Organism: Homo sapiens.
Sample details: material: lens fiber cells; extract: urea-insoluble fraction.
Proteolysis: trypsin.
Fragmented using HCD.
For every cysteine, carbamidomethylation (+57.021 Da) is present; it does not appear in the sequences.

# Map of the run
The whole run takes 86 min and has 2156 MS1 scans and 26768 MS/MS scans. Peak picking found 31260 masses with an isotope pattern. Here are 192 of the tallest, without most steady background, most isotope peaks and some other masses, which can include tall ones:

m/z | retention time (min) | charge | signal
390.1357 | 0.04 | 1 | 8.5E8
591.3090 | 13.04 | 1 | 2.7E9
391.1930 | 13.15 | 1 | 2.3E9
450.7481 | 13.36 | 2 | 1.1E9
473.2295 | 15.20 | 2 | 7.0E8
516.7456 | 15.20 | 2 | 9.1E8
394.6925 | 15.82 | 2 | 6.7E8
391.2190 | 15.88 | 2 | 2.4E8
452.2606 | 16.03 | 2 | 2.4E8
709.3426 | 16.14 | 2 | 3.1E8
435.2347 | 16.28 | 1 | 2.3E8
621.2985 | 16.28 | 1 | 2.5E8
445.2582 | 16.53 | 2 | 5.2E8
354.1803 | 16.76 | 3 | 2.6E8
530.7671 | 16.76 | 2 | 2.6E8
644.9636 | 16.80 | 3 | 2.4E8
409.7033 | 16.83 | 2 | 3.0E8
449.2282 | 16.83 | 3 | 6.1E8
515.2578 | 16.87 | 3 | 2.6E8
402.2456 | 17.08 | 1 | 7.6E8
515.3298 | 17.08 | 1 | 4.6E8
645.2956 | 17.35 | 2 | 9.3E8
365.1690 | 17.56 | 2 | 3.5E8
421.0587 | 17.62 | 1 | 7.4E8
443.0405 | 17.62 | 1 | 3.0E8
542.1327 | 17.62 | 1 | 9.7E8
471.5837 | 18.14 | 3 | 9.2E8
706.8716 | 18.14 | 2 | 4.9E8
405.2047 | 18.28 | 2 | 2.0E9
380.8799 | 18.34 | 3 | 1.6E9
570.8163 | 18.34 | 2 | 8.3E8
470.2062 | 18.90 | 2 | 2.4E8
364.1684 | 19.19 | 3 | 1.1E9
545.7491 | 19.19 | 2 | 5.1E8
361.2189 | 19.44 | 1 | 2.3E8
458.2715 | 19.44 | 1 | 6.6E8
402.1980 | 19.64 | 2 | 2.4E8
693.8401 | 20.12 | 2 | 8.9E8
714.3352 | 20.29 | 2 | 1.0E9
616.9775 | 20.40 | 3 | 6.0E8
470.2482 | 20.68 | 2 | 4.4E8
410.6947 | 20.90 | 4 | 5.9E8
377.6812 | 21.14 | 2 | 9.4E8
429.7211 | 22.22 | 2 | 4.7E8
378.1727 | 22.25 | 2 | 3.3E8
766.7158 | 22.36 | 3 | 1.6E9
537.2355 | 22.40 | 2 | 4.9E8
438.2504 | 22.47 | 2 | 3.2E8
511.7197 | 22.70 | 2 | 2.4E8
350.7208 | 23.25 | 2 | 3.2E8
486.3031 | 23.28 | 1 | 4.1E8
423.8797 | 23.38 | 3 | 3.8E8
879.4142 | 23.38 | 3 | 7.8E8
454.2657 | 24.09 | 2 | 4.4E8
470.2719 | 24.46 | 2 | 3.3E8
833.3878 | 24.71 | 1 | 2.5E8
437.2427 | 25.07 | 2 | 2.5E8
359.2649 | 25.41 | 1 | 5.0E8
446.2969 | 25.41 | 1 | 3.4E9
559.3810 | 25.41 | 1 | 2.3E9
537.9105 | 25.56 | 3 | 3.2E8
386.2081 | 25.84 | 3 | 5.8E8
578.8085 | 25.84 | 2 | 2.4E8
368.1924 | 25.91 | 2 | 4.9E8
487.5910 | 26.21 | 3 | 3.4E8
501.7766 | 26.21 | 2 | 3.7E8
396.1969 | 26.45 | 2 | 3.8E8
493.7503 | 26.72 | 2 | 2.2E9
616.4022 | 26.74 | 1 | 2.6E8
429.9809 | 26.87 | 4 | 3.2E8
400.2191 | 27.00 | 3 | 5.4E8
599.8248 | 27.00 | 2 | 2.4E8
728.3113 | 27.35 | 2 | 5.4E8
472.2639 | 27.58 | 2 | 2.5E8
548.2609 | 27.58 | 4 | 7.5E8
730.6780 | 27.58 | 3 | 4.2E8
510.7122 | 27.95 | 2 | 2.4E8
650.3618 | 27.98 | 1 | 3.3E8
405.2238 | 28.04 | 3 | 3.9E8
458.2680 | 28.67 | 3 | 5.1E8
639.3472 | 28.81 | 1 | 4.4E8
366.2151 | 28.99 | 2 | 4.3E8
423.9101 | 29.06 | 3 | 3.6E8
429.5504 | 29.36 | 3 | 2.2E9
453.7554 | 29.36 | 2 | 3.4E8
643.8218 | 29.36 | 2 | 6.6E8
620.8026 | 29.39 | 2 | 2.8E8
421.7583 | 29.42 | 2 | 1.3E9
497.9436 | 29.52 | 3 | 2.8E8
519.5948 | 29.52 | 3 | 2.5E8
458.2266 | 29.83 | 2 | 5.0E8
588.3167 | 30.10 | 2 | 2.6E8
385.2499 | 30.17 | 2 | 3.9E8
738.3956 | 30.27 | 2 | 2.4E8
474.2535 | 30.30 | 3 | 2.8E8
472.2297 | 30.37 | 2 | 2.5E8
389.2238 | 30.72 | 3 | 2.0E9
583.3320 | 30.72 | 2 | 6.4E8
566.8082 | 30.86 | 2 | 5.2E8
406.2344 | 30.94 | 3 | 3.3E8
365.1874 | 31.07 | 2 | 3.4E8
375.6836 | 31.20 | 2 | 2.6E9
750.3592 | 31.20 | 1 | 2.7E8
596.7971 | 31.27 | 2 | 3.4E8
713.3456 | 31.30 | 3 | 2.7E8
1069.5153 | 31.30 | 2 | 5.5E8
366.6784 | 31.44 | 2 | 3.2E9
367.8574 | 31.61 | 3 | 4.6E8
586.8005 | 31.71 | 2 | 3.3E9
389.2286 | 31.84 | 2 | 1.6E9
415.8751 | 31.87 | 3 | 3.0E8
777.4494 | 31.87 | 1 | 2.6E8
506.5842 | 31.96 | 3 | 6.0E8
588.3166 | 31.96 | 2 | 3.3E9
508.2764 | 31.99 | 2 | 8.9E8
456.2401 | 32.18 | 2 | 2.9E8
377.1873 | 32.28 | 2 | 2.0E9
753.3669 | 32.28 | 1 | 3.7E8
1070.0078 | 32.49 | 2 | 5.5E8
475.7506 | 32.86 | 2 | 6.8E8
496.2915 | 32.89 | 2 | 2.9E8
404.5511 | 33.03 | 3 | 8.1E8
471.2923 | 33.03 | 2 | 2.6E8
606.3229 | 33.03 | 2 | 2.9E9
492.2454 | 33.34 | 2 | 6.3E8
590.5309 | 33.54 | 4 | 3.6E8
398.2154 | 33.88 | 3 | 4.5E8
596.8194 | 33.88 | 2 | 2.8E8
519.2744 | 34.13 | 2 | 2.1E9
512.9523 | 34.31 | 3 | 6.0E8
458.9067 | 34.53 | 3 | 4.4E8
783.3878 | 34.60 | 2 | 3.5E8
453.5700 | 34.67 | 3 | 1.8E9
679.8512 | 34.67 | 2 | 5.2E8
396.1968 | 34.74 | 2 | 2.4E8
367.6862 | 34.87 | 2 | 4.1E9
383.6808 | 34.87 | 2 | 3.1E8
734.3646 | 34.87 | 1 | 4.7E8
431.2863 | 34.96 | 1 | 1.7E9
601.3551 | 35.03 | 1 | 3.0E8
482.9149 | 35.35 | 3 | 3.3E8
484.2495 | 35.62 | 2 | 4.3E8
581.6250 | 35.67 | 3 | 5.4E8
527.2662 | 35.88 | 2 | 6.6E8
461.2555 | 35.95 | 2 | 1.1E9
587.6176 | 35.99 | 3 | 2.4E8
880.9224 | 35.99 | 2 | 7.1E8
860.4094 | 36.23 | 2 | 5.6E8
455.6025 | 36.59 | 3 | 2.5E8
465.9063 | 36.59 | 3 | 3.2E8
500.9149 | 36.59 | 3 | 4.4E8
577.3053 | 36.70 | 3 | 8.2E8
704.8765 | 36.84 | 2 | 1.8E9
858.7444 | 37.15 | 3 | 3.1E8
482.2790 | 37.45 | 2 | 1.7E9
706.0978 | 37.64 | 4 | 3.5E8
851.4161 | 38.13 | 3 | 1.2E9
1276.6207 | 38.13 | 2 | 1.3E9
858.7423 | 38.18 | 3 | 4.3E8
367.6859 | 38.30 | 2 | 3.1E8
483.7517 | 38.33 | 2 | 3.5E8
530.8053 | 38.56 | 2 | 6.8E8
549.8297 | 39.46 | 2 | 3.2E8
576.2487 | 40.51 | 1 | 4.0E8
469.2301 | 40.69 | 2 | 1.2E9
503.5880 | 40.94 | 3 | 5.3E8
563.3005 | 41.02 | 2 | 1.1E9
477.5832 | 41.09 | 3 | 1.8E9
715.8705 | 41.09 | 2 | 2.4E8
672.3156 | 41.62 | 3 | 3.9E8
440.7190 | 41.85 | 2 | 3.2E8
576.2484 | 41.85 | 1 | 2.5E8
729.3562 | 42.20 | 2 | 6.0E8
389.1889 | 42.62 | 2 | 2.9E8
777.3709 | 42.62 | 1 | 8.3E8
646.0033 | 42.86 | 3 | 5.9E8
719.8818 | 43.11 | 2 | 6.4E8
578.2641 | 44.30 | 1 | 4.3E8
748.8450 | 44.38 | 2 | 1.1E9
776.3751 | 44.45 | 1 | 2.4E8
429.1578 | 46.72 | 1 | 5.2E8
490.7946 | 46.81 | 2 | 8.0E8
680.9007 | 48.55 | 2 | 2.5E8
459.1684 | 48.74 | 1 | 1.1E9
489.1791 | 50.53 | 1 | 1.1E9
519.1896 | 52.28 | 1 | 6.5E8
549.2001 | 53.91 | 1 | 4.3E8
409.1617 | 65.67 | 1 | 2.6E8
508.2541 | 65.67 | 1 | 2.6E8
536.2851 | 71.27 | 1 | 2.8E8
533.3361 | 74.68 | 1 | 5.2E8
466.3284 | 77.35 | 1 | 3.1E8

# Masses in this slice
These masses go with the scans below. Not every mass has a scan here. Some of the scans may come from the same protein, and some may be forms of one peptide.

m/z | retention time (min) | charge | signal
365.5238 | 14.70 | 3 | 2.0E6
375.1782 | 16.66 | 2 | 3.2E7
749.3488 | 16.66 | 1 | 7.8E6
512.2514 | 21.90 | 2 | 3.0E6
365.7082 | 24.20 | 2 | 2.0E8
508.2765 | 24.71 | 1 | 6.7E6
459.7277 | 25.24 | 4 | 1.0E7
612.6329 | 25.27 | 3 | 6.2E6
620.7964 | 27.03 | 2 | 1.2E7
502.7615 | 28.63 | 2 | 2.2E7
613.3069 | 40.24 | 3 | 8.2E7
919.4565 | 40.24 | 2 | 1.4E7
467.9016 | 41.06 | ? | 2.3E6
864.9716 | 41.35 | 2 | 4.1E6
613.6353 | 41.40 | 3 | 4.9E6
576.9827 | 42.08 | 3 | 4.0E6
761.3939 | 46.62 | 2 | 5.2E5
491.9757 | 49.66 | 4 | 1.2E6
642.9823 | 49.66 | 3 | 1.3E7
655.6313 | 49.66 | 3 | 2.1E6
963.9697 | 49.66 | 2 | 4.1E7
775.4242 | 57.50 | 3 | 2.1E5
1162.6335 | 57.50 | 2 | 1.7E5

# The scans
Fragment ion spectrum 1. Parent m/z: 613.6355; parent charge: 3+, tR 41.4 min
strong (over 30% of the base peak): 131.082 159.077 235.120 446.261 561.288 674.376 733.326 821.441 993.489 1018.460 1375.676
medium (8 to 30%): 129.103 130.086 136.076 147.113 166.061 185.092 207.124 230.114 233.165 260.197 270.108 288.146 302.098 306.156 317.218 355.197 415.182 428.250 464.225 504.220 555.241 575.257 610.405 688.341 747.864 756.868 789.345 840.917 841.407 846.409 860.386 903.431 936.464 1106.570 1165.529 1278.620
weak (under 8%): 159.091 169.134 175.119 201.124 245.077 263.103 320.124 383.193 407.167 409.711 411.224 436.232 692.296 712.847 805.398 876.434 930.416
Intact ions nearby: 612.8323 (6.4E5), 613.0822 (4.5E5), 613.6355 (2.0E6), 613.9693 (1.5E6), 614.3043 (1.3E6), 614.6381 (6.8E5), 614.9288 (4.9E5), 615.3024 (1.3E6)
Labelled peaks:
| m/z | ion |
|---|---|
| 129.103 | y1-H2O |
| 130.086 | y1-NH3 |
| 131.082 | a2 |
| 147.113 | y1 |
| 159.077 | b2 |
| 207.124 | int(PH-CO) |
| 230.114 | b3 |
| 235.120 | int(PH) |
| 245.077 | int(N[Deamidated]E) |
| 260.197 | y2 |
| 263.103 | int(DF) |
| 270.108 | int(PGD) |
| 302.098 | int(N[Deamidated]EG) |
| 306.156 | int(APH) |
| 317.218 | y3 |
| 320.124 | int(GDF) |
| 383.193 | int(PGDI) |
| 407.167 | int(HPGD) |
| 411.224 | y7^2+ |
| 415.182 | int(IN[Deamidated]EG) |
| 428.250 | y4-H2O |
| 436.232 | a5 |
| 446.261 | y4 |
| 464.225 | b5 |
| 504.220 | int(PHPGD) |
| 555.241 | int(PGDIGD) |
| 674.376 | y6 |
| 688.341 | y13^2+ |
| 733.326 | b8 |
| 747.864 | y14-H2O^2+ |
| 756.868 | y14^2+ |
| 805.398 | y15^2+ |
| 821.441 | y7 |
| 840.917 | y16^2+ |
| 846.409 | b9 |
| 876.434 | y17^2+ |
| 903.431 | b10 |
| 936.464 | y8 |
| 993.489 | y9 |
| 1018.460 | b11 |
| 1106.570 | y10 |
| 1165.529 | b12 |
| 1278.620 | b13 |
| 1375.676 | y13 |
Candidate: SAAPHPGDIGDFIN[Deamidated]EGLK (0.99)
Protein: Cadherin-2 (CDH2, P19022)

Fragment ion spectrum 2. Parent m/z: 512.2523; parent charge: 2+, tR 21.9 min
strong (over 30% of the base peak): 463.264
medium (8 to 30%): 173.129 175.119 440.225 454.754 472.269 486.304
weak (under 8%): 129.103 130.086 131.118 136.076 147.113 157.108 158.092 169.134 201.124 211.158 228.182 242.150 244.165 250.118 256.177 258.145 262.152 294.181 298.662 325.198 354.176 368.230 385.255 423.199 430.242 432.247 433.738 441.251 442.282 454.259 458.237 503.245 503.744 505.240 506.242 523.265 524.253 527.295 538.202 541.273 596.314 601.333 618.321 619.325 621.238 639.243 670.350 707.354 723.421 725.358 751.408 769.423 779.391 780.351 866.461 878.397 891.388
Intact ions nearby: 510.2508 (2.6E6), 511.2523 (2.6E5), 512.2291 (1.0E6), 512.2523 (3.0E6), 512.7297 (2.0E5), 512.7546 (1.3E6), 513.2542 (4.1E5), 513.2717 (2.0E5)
Labelled peaks: no ion series assigned
Candidate: unknown

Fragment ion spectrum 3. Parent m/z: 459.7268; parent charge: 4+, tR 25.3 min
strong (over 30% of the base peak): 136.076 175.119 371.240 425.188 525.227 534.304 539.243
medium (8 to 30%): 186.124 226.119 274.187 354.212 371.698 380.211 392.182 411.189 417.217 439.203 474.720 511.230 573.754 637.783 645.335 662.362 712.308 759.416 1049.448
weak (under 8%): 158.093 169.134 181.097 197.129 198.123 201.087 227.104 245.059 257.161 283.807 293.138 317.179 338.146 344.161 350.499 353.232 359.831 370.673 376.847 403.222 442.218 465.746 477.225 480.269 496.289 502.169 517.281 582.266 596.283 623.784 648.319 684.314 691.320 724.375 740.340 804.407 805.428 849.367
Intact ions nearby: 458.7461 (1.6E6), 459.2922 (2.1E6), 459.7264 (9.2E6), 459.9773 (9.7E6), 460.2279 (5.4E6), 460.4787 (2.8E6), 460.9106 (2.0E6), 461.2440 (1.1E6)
Labelled peaks:
| m/z | ion |
|---|---|
| 136.076 | imm Y |
| 158.093 | y1-NH3 |
| 169.134 | int(PV-CO) |
| 175.119 | y1 |
| 186.124 | y3^2+ |
| 197.129 | int(PV) |
| 198.123 | int(PQ-CO) |
| 201.087 | int(AE) |
| 226.119 | int(PQ) |
| 227.104 | int(EP) |
| 245.059 | b2 |
| 257.161 | y2-NH3 |
| 274.187 | y2 |
| 293.138 | b7^3+ |
| 338.146 | int(HAE) |
| 353.232 | y3-H2O |
| 354.212 | y3-NH3 |
| 359.831 | b9^3+ |
| 370.673 | b6^2+ |
| 371.240 | y3 |
| 371.698 | y6-NH3^2+ |
| 380.211 | y6^2+ |
| 392.182 | b10^3+ |
| 439.203 | b7^2+ |
| 474.720 | b8^2+ |
| 496.289 | int(ERPI) |
| 517.281 | y4-NH3 |
| 534.304 | y4 |
| 539.243 | b9^2+ |
| 645.335 | y5-NH3 |
| 662.362 | y5 |
| 740.340 | b6 |
| 759.416 | y6 |
Candidate: M[Oxidation]D[Dehydrated]ERPIHAEPQYPVR (0.70); M[Oxidation]DE[Dehydrated]RPIHAEPQYPVR (0.10); MD[Dehydrated]ERP[Oxidation]IHAEPQYPVR (0.05)
Protein: Cadherin-2 (CDH2, P19022)

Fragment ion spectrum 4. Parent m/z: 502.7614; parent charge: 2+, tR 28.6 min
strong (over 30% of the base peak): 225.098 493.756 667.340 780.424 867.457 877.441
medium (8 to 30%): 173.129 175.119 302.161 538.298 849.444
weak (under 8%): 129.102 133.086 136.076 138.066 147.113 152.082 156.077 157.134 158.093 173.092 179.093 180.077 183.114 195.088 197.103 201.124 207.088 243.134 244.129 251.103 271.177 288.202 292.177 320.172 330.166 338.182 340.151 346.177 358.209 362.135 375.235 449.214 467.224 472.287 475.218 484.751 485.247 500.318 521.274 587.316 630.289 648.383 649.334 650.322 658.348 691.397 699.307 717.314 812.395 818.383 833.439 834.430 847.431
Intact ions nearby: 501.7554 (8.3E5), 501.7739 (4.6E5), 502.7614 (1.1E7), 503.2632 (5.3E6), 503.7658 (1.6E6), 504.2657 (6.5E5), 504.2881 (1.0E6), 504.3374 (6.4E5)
Labelled peaks:
| m/z | ion |
|---|---|
| 136.076 | imm Y |
| 158.093 | y1-NH3 |
| 173.129 | int(SL-CO) |
| 175.119 | y1 |
| 183.114 | int(SL-H2O) |
| 197.103 | a2 |
| 201.124 | int(SL) |
| 207.088 | b2-H2O |
| 225.098 | b2 |
| 243.134 | int(LE) |
| 251.103 | int(YS) |
| 271.177 | y2-NH3 |
| 288.202 | y2 |
| 320.172 | b3-H2O |
| 330.166 | int(SLE) |
| 338.182 | b3 |
| 358.209 | y3-NH3 |
| 375.235 | y3 |
| 449.214 | b4-H2O |
| 467.224 | b4 |
| 493.756 | precursor-H2O^2+ |
| 521.274 | y4-NH3 |
| 538.298 | y4 |
| 630.289 | b5 |
| 649.334 | y5-H2O |
| 667.340 | y5 |
| 699.307 | b6-H2O |
| 717.314 | b6 |
| 780.424 | y6 |
| 812.395 | b7-H2O |
| 849.444 | y7-H2O |
| 867.457 | y7 |
Candidate: HSLEYSLR (0.99)
Protein: Limbic system-associated membrane protein (LSAMP, Q13449)

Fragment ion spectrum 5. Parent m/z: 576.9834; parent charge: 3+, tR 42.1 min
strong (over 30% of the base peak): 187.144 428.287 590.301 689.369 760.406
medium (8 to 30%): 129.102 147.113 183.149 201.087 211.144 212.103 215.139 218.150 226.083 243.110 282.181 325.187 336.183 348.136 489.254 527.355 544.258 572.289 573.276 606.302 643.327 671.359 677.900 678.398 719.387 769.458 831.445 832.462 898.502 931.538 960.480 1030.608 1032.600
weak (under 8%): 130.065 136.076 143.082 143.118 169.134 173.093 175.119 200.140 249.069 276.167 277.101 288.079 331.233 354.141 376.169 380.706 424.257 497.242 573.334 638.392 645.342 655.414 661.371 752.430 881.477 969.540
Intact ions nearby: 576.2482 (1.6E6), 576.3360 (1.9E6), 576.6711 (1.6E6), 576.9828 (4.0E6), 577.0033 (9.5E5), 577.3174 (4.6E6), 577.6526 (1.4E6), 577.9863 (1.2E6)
Labelled peaks: no ion series assigned
Candidate: no confident match

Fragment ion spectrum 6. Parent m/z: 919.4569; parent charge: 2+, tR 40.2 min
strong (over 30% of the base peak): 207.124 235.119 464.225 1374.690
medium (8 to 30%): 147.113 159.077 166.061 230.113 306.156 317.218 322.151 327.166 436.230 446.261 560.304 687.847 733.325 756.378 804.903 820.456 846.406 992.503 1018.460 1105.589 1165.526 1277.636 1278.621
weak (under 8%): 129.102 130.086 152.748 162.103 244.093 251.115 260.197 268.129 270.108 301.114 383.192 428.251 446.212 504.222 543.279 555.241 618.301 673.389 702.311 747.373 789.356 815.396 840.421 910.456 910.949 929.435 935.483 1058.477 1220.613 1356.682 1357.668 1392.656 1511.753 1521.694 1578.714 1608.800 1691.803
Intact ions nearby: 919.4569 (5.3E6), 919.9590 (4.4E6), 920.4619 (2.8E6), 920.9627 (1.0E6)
Compared with scan 1, the neutral mass is about 0.99 Da lighter. Shared peaks include that scan's b9, b11, b12, b13, y1, y2, y3 and y4. Shifted by that mass: that scan's y6 to 673.389, y7 to 820.456, y8 to 935.483, y9 to 992.503, y10 to 1105.589.
Labelled peaks:
| m/z | ion |
|---|---|
| 129.102 | y1-H2O |
| 130.086 | y1-NH3 |
| 147.113 | y1 |
| 159.077 | b2 |
| 207.124 | int(PH-CO) |
| 230.113 | b3 |
| 235.119 | int(PH) |
| 244.093 | int(NE) |
| 260.197 | y2 |
| 270.108 | int(PGD) |
| 301.114 | int(NEG) |
| 306.156 | int(APH) |
| 317.218 | y3 |
| 327.166 | b4 |
| 383.192 | int(PGDI) |
| 428.251 | y4-H2O |
| 436.230 | a5 |
| 446.212 | b5-H2O |
| 446.261 | y4 |
| 464.225 | b5 |
| 504.222 | int(PHPGD) |
| 543.279 | y5-NH3 |
| 555.241 | int(PGDIGD) |
| 560.304 | y5 |
| 618.301 | b7 |
| 673.389 | y6 |
| 687.847 | y13^2+ |
| 733.325 | b8 |
| 747.373 | y14-H2O^2+ |
| 756.378 | y14^2+ |
| 804.903 | y15^2+ |
| 820.456 | y7 |
| 840.421 | y16^2+ |
| 846.406 | b9 |
| 910.456 | precursor-H2O^2+ |
| 910.949 | precursor-NH3^2+ |
| 935.483 | y8 |
| 992.503 | y9 |
| 1018.460 | b11 |
| 1105.589 | y10 |
| 1165.526 | b12 |
| 1220.613 | y11 |
| 1277.636 | y12 |
| 1278.621 | b13 |
| 1356.682 | y13-H2O |
| 1357.668 | y13-NH3 |
| 1374.690 | y13 |
| 1392.656 | b14 |
| 1511.753 | y14 |
| 1521.694 | b15 |
| 1578.714 | b16 |
| 1608.800 | y15 |
| 1691.803 | b17 |
Candidate: SAAPHPGDIGDFINEGLK (0.99)
Protein: Cadherin-2 (CDH2, P19022)

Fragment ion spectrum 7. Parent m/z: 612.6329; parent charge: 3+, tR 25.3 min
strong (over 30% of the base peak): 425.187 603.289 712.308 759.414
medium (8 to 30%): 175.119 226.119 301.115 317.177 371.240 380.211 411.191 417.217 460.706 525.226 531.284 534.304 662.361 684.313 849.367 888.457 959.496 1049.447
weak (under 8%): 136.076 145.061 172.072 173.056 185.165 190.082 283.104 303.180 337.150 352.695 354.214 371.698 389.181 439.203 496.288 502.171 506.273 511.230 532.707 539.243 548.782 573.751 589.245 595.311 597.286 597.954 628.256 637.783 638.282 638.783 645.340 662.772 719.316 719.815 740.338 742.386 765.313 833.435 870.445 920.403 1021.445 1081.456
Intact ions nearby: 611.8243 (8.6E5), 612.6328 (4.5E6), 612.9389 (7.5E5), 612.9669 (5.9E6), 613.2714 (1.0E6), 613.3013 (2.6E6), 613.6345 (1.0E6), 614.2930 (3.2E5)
Labelled peaks:
| m/z | ion |
|---|---|
| 136.076 | imm Y |
| 175.119 | y1 |
| 354.214 | y3-NH3 |
| 371.240 | y3 |
| 371.698 | y6-NH3^2+ |
| 380.211 | y6^2+ |
| 389.181 | int(PQY) |
| 439.203 | b7^2+ |
| 496.288 | int(ERPI) |
| 531.284 | y13^3+ |
| 534.304 | y4 |
| 539.243 | b9^2+ |
| 548.782 | y9^2+ |
| 645.340 | y5-NH3 |
| 662.361 | y5 |
| 740.338 | b6 |
| 742.386 | y6-NH3 |
| 759.414 | y6 |
| 870.445 | y7-H2O |
| 888.457 | y7 |
| 959.496 | y8 |
Candidate: M[Oxidation]D[Dehydrated]ERPIHAEPQYPVR (0.40); M[Oxidation]DE[Dehydrated]RPIHAEPQYPVR (0.35); MD[Dehydrated]ERP[Oxidation]IHAEPQYPVR (0.15)
Protein: Cadherin-2 (CDH2, P19022)

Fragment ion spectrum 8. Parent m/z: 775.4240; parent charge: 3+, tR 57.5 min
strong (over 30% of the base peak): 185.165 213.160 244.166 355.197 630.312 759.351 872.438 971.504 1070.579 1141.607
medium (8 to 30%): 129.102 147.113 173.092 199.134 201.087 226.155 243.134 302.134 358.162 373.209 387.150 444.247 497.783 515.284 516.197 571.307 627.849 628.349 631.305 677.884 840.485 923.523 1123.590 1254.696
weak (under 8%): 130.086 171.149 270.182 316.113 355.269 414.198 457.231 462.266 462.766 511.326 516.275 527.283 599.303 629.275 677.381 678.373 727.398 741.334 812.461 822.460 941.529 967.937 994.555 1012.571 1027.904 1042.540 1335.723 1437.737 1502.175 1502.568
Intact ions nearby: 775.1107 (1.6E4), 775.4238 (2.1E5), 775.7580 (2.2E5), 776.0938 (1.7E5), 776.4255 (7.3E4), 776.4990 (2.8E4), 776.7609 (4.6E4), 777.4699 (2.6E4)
Labelled peaks:
| m/z | ion |
|---|---|
| 129.102 | y1-H2O |
| 130.086 | y1-NH3 |
| 147.113 | y1 |
| 173.092 | int(TA) |
| 185.165 | a2 |
| 201.087 | int(AE) |
| 213.160 | b2 |
| 226.155 | y2-H2O |
| 243.134 | int(EL) |
| 244.166 | y2 |
| 270.182 | b3 |
| 302.134 | int(TAE) |
| 316.113 | int(EDA) |
| 355.197 | y3-H2O |
| 358.162 | int(IED) |
| 373.209 | y3 |
| 387.150 | int(EDAA) |
| 414.198 | int(GLQD) |
| 444.247 | y4 |
| 457.231 | int(VIED) |
| 511.326 | b5 |
| 515.284 | y5 |
| 527.283 | y10-NH3^2+ |
| 630.312 | y6 |
| 727.398 | b7 |
| 759.351 | y7 |
| 840.485 | b8 |
| 872.438 | y8 |
| 923.523 | b9-H2O |
| 941.529 | b9 |
| 971.504 | y9 |
| 994.555 | b10-H2O |
| 1012.571 | b10 |
| 1070.579 | y10 |
| 1141.607 | b11 |
| 1254.696 | b12 |
Candidate: VLGLQDTITAELVVIEDAAEPK (0.99)
Protein: Paralemmin-1 (PALM, O75781)

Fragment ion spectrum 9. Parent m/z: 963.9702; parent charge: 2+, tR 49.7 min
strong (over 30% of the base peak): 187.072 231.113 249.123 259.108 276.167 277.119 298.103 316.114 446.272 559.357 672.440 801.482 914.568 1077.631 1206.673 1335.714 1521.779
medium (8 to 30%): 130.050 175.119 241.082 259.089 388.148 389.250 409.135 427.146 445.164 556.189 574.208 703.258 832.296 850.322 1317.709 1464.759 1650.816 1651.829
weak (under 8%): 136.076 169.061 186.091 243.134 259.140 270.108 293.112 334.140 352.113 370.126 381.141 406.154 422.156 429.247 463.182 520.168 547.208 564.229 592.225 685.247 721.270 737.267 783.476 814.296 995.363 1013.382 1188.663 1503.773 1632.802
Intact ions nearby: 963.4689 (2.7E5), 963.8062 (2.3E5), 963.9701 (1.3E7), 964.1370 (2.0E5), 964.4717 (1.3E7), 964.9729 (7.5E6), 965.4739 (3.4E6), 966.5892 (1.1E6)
Labelled peaks:
| m/z | ion |
|---|---|
| 136.076 | imm Y |
| 169.061 | int(EG-H2O) |
| 175.119 | y1 |
| 187.072 | int(EG) |
| 243.134 | int(LE) |
| 249.123 | a2 |
| 259.108 | b2-H2O |
| 259.140 | y2-NH3 |
| 276.167 | y2 |
| 277.119 | b2 |
| 293.112 | int(EY) |
| 298.103 | int(EGE-H2O) |
| 316.114 | int(EGE) |
| 334.140 | int(FEG) |
| 388.148 | b3-H2O |
| 389.250 | y3 |
| 422.156 | int(EEY) |
| 429.247 | y4-NH3 |
| 446.272 | y4 |
| 463.182 | b4 |
| 559.357 | y5 |
| 564.229 | a5 |
| 592.225 | b5 |
| 672.440 | y6 |
| 703.258 | b6-H2O |
| 721.270 | b6 |
| 783.476 | y7-H2O |
| 801.482 | y7 |
| 832.296 | b7-H2O |
| 914.568 | y8 |
| 995.363 | b8-H2O |
| 1013.382 | b8 |
| 1077.631 | y9 |
| 1188.663 | y10-H2O |
| 1206.673 | y10 |
| 1317.709 | y11-H2O |
| 1335.714 | y11 |
| 1464.759 | y12 |
| 1503.773 | y13-H2O |
| 1521.779 | y13 |
| 1632.802 | y14-H2O |
| 1650.816 | y14 |
| 1651.829 | y14 iso1 |
Candidate: EFEGEEEYLEILGITR (0.99)
Protein: Limbic system-associated membrane protein (LSAMP, Q13449)

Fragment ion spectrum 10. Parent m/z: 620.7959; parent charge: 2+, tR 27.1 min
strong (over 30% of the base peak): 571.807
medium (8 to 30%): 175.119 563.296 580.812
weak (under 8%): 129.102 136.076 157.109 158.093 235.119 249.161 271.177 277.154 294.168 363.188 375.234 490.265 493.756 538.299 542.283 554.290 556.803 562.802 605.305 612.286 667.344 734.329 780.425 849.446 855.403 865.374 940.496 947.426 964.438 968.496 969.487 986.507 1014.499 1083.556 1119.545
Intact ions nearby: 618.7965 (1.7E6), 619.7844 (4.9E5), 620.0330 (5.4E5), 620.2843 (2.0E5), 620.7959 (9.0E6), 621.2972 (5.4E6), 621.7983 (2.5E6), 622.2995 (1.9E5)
Against scan 4, this peptide measures about 236.07 Da heavier. Shared peaks include that scan's y1, y3, y4, y5 and y6.
Labelled peaks:
| m/z | ion |
|---|---|
| 136.076 | imm Y |
| 157.109 | y1-H2O |
| 158.093 | y1-NH3 |
| 175.119 | y1 |
| 271.177 | y2-NH3 |
| 294.168 | b2 |
| 363.188 | b3-H3PO4 |
| 375.234 | y3 |
| 493.756 | y8-H3PO4^2+ |
| 538.299 | y4 |
| 571.807 | precursor-H3PO4^2+ |
| 612.286 | precursor-NH3^2+ |
| 667.344 | y5 |
| 780.425 | y6 |
| 849.446 | y7-H3PO4 |
| 947.426 | y7 |
| 968.496 | b8-H3PO4 |
| 986.507 | y8-H3PO4 |
Candidate: RHS[Phospho]LEYSLR (0.99)
Protein: Limbic system-associated membrane protein (LSAMP, Q13449)

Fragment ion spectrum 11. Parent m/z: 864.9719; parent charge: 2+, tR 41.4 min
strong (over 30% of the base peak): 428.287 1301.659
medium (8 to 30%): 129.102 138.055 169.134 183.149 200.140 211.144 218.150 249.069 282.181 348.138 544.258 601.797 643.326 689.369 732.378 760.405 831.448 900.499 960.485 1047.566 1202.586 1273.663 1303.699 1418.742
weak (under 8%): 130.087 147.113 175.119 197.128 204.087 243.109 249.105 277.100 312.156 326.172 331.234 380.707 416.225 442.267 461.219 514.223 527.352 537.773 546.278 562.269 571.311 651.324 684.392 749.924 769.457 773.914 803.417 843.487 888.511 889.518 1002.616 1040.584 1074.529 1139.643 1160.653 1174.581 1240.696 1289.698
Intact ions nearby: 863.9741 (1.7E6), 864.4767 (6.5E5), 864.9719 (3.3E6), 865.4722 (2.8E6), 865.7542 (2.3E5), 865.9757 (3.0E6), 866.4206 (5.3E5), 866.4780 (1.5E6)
Labelled peaks: no ion series assigned
Candidate: unknown

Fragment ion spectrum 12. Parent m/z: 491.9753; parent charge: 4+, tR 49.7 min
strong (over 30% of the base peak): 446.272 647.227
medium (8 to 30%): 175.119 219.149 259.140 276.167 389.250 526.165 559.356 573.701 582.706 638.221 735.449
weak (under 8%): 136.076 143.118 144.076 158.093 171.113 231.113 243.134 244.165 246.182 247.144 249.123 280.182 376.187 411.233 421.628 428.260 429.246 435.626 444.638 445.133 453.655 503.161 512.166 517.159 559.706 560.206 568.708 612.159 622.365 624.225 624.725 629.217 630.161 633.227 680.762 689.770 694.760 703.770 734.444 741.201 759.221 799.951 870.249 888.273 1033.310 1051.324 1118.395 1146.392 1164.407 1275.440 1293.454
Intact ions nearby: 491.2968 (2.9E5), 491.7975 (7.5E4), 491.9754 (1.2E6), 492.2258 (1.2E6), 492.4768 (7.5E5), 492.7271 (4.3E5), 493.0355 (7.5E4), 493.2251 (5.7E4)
Against scan 9, the neutral mass is about 37.95 Da heavier. Recurring here: scan 9's y1, y2, y3, y4 and y5. Shifted by that mass: scan 9's b6 to 759.221, b8 to 1051.324.
Labelled peaks:
| m/z | ion |
|---|---|
| 136.076 | imm Y |
| 143.118 | int(LG-CO) |
| 158.093 | y1-NH3 |
| 171.113 | int(LG) |
| 175.119 | y1 |
| 243.134 | int(LE) |
| 249.123 | a2 |
| 259.140 | y2-NH3 |
| 276.167 | y2 |
| 280.182 | y5^2+ |
| 389.250 | y3 |
| 428.260 | y4-H2O |
| 429.246 | y4-NH3 |
| 446.272 | y4 |
| 559.356 | y5 |
| 612.159 | b5-H2O |
| 741.201 | b6-H2O |
| 759.221 | b6 |
| 870.249 | b7-H2O |
| 1033.310 | b8-H2O |
| 1051.324 | b8 |
| 1146.392 | b9-H2O |
| 1164.407 | b9 |
| 1275.440 | b10-H2O |
| 1293.454 | b10 |
Candidate: EFEGEEEYLEILGITR, carrying a calcium ion in place of two protons (+37.947 Da) at an undetermined site (0.90)
Protein: Limbic system-associated membrane protein (LSAMP, Q13449)

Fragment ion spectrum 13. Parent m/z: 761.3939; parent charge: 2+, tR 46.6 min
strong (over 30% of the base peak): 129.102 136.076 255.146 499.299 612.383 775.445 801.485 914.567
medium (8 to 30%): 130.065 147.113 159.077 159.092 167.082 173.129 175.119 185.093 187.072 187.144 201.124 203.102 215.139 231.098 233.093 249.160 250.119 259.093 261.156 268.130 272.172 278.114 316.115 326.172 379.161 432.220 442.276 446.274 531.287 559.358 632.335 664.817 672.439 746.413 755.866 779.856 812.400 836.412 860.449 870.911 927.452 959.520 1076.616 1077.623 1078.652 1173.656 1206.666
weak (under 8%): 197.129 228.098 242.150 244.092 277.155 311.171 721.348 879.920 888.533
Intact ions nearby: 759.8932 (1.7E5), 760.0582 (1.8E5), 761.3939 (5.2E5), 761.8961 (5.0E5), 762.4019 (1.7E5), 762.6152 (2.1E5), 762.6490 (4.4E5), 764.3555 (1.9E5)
Relative to scan 9, the neutral mass is about 405.15 Da lighter. The peaks in common include scan 9's y1, y4, y5, y6, y7, y8, y9 and y10. Shifted by that mass: that scan's b5 to 187.072 (b2 here), b6 to 316.115 (b3 here).
Labelled peaks:
| m/z | ion |
|---|---|
| 136.076 | imm Y |
| 159.077 | a2 |
| 175.119 | y1 |
| 187.072 | b2 |
| 316.115 | b3 |
| 446.274 | y4 |
| 559.358 | y5 |
| 672.439 | y6 |
| 801.485 | y7 |
| 914.567 | y8 |
| 1077.623 | y9 |
| 1206.666 | y10 |
Candidate: GEEEYLEILGITR (0.99)
Protein: Limbic system-associated membrane protein (LSAMP, Q13449)

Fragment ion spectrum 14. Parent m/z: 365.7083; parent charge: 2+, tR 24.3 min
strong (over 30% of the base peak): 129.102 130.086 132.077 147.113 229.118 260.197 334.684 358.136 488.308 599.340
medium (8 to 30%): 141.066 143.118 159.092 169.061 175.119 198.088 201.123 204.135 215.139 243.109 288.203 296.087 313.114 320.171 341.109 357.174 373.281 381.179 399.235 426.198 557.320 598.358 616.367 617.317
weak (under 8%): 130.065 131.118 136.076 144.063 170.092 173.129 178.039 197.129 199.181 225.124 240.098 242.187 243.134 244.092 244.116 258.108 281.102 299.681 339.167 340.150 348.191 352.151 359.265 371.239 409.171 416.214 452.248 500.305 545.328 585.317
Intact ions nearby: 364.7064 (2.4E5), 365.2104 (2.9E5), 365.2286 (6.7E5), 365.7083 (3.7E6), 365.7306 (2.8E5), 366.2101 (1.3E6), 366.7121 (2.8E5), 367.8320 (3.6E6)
Labelled peaks:
| m/z | ion |
|---|---|
| 129.102 | y1-H2O |
| 130.086 | y1-NH3 |
| 147.113 | y1 |
| 242.187 | y2-H2O |
| 244.092 | int(DGA) |
| 260.197 | y2 |
| 299.681 | y6-H2O^2+ |
| 341.109 | b4-NH3 |
| 358.136 | b4 |
| 373.281 | y3 |
| 598.358 | y6-H2O |
| 599.340 | y6-NH3 |
| 616.367 | y6 |
Candidate: NDGALLK (0.35); GQGDLLK (0.25)

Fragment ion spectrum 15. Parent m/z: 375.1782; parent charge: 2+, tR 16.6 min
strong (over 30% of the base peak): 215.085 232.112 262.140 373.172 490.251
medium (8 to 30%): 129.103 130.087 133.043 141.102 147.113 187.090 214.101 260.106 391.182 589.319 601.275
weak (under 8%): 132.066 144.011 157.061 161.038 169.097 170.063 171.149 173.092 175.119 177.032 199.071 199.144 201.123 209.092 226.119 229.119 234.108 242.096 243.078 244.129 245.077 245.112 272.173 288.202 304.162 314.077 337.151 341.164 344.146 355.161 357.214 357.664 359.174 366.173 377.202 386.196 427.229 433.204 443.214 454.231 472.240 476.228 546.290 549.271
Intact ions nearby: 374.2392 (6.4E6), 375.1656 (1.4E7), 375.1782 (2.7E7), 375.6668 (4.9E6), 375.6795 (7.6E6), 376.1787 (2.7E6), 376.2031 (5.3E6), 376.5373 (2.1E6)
Labelled peaks:
| m/z | ion |
|---|---|
| 129.103 | y1-H2O |
| 130.087 | y1-NH3 |
| 147.113 | y1 |
| 201.123 | int(VE-CO) |
| 229.119 | int(VE) |
| 232.112 | a3 |
| 242.096 | b3-H2O |
| 244.129 | y2-H2O |
| 245.077 | int(ED) |
| 245.112 | y2-NH3 |
| 260.106 | b3 |
| 262.140 | y2 |
| 341.164 | b4-H2O |
| 344.146 | int(VED) |
| 359.174 | b4 |
| 366.173 | precursor-H2O^2+ |
| 373.172 | y3-H2O |
| 391.182 | y3 |
| 472.240 | y4-H2O |
| 490.251 | y4 |
Candidate: MAGVEDK (0.85)
Protein: Dynein axonemal heavy chain 6 (DNAH6, Q9C0G6)

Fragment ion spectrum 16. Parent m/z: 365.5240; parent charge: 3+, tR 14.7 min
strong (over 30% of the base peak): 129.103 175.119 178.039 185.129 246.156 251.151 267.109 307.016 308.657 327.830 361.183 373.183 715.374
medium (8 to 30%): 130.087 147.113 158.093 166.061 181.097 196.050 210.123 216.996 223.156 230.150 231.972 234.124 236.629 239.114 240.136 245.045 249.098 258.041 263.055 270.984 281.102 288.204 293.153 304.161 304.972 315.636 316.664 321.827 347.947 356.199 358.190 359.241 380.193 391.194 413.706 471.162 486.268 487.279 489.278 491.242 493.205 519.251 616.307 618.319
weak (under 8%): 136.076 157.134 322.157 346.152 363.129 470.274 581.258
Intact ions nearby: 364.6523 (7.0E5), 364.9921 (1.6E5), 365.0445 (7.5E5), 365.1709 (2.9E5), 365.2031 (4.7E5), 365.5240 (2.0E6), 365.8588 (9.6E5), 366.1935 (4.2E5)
Labelled peaks:
| m/z | ion |
|---|---|
| 158.093 | y1-NH3 |
| 175.119 | y1 |
| 181.097 | y3^2+ |
| 223.156 | a2 |
| 236.629 | y4-NH3^2+ |
| 246.156 | y2 |
| 251.151 | b2 |
| 327.830 | y8^3+ |
| 358.190 | y6^2+ |
| 361.183 | y3 |
| 380.193 | b3 |
| 413.706 | y7-H2O^2+ |
| 489.278 | y4 |
| 491.242 | y8^2+ |
| 493.205 | int(HEPE) |
| 618.319 | y5 |
| 715.374 | y6 |
Candidate: LHEPEKN[Deamidated]AR (0.99)
Protein: Tyrosine-protein phosphatase non-receptor type substrate 1 (SIRPA, P78324)

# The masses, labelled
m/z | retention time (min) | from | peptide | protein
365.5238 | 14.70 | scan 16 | LHEPEKN[Deamidated]AR | SIRPA
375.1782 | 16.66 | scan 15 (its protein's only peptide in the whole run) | MAGVEDK | DNAH6 (rests on one peptide)
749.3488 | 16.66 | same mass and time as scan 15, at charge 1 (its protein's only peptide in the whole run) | MAGVEDK | DNAH6 (rests on one peptide)
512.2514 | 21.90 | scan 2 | unknown | -
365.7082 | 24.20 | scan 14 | NDGALLK (only a guess) | -
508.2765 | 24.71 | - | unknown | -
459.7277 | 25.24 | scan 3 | M[Oxidation]D[Dehydrated]ERPIHAEPQYPVR (site uncertain) | CDH2
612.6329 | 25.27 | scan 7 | M[Oxidation]D[Dehydrated]ERPIHAEPQYPVR (site uncertain) | CDH2
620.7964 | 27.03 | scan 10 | RHS[Phospho]LEYSLR | LSAMP
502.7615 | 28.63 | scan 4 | HSLEYSLR | LSAMP
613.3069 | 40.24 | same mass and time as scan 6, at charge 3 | SAAPHPGDIGDFINEGLK | CDH2
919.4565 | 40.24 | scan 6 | SAAPHPGDIGDFINEGLK | CDH2
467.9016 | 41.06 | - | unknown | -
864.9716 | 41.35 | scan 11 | unknown | -
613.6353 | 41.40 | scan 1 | SAAPHPGDIGDFIN[Deamidated]EGLK | CDH2
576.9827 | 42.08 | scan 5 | unknown | -
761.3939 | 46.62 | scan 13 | GEEEYLEILGITR | LSAMP
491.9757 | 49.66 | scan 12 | EFEGEEEYLEILGITR with a calcium ion in place of two protons (+37.947 Da) (unlocalised) | LSAMP
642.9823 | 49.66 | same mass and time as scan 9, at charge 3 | EFEGEEEYLEILGITR | LSAMP
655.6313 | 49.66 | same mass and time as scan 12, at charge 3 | EFEGEEEYLEILGITR with a calcium ion in place of two protons (+37.947 Da) (unlocalised) | LSAMP
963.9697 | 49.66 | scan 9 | EFEGEEEYLEILGITR | LSAMP
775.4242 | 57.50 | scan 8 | VLGLQDTITAELVVIEDAAEPK | PALM
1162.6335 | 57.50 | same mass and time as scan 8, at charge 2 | VLGLQDTITAELVVIEDAAEPK | PALM

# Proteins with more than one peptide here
- Scans 1, 3, 6 and 7: 2 peptides of Cadherin-2 (CDH2, P19022). These scans cover residues 809-841 of its 906 residues.
- Scans 4, 9, 10, 12 and 13: 4 peptides of Limbic system-associated membrane protein (LSAMP, Q13449). These scans cover residues 89-97 and 174-189 of its 338 residues.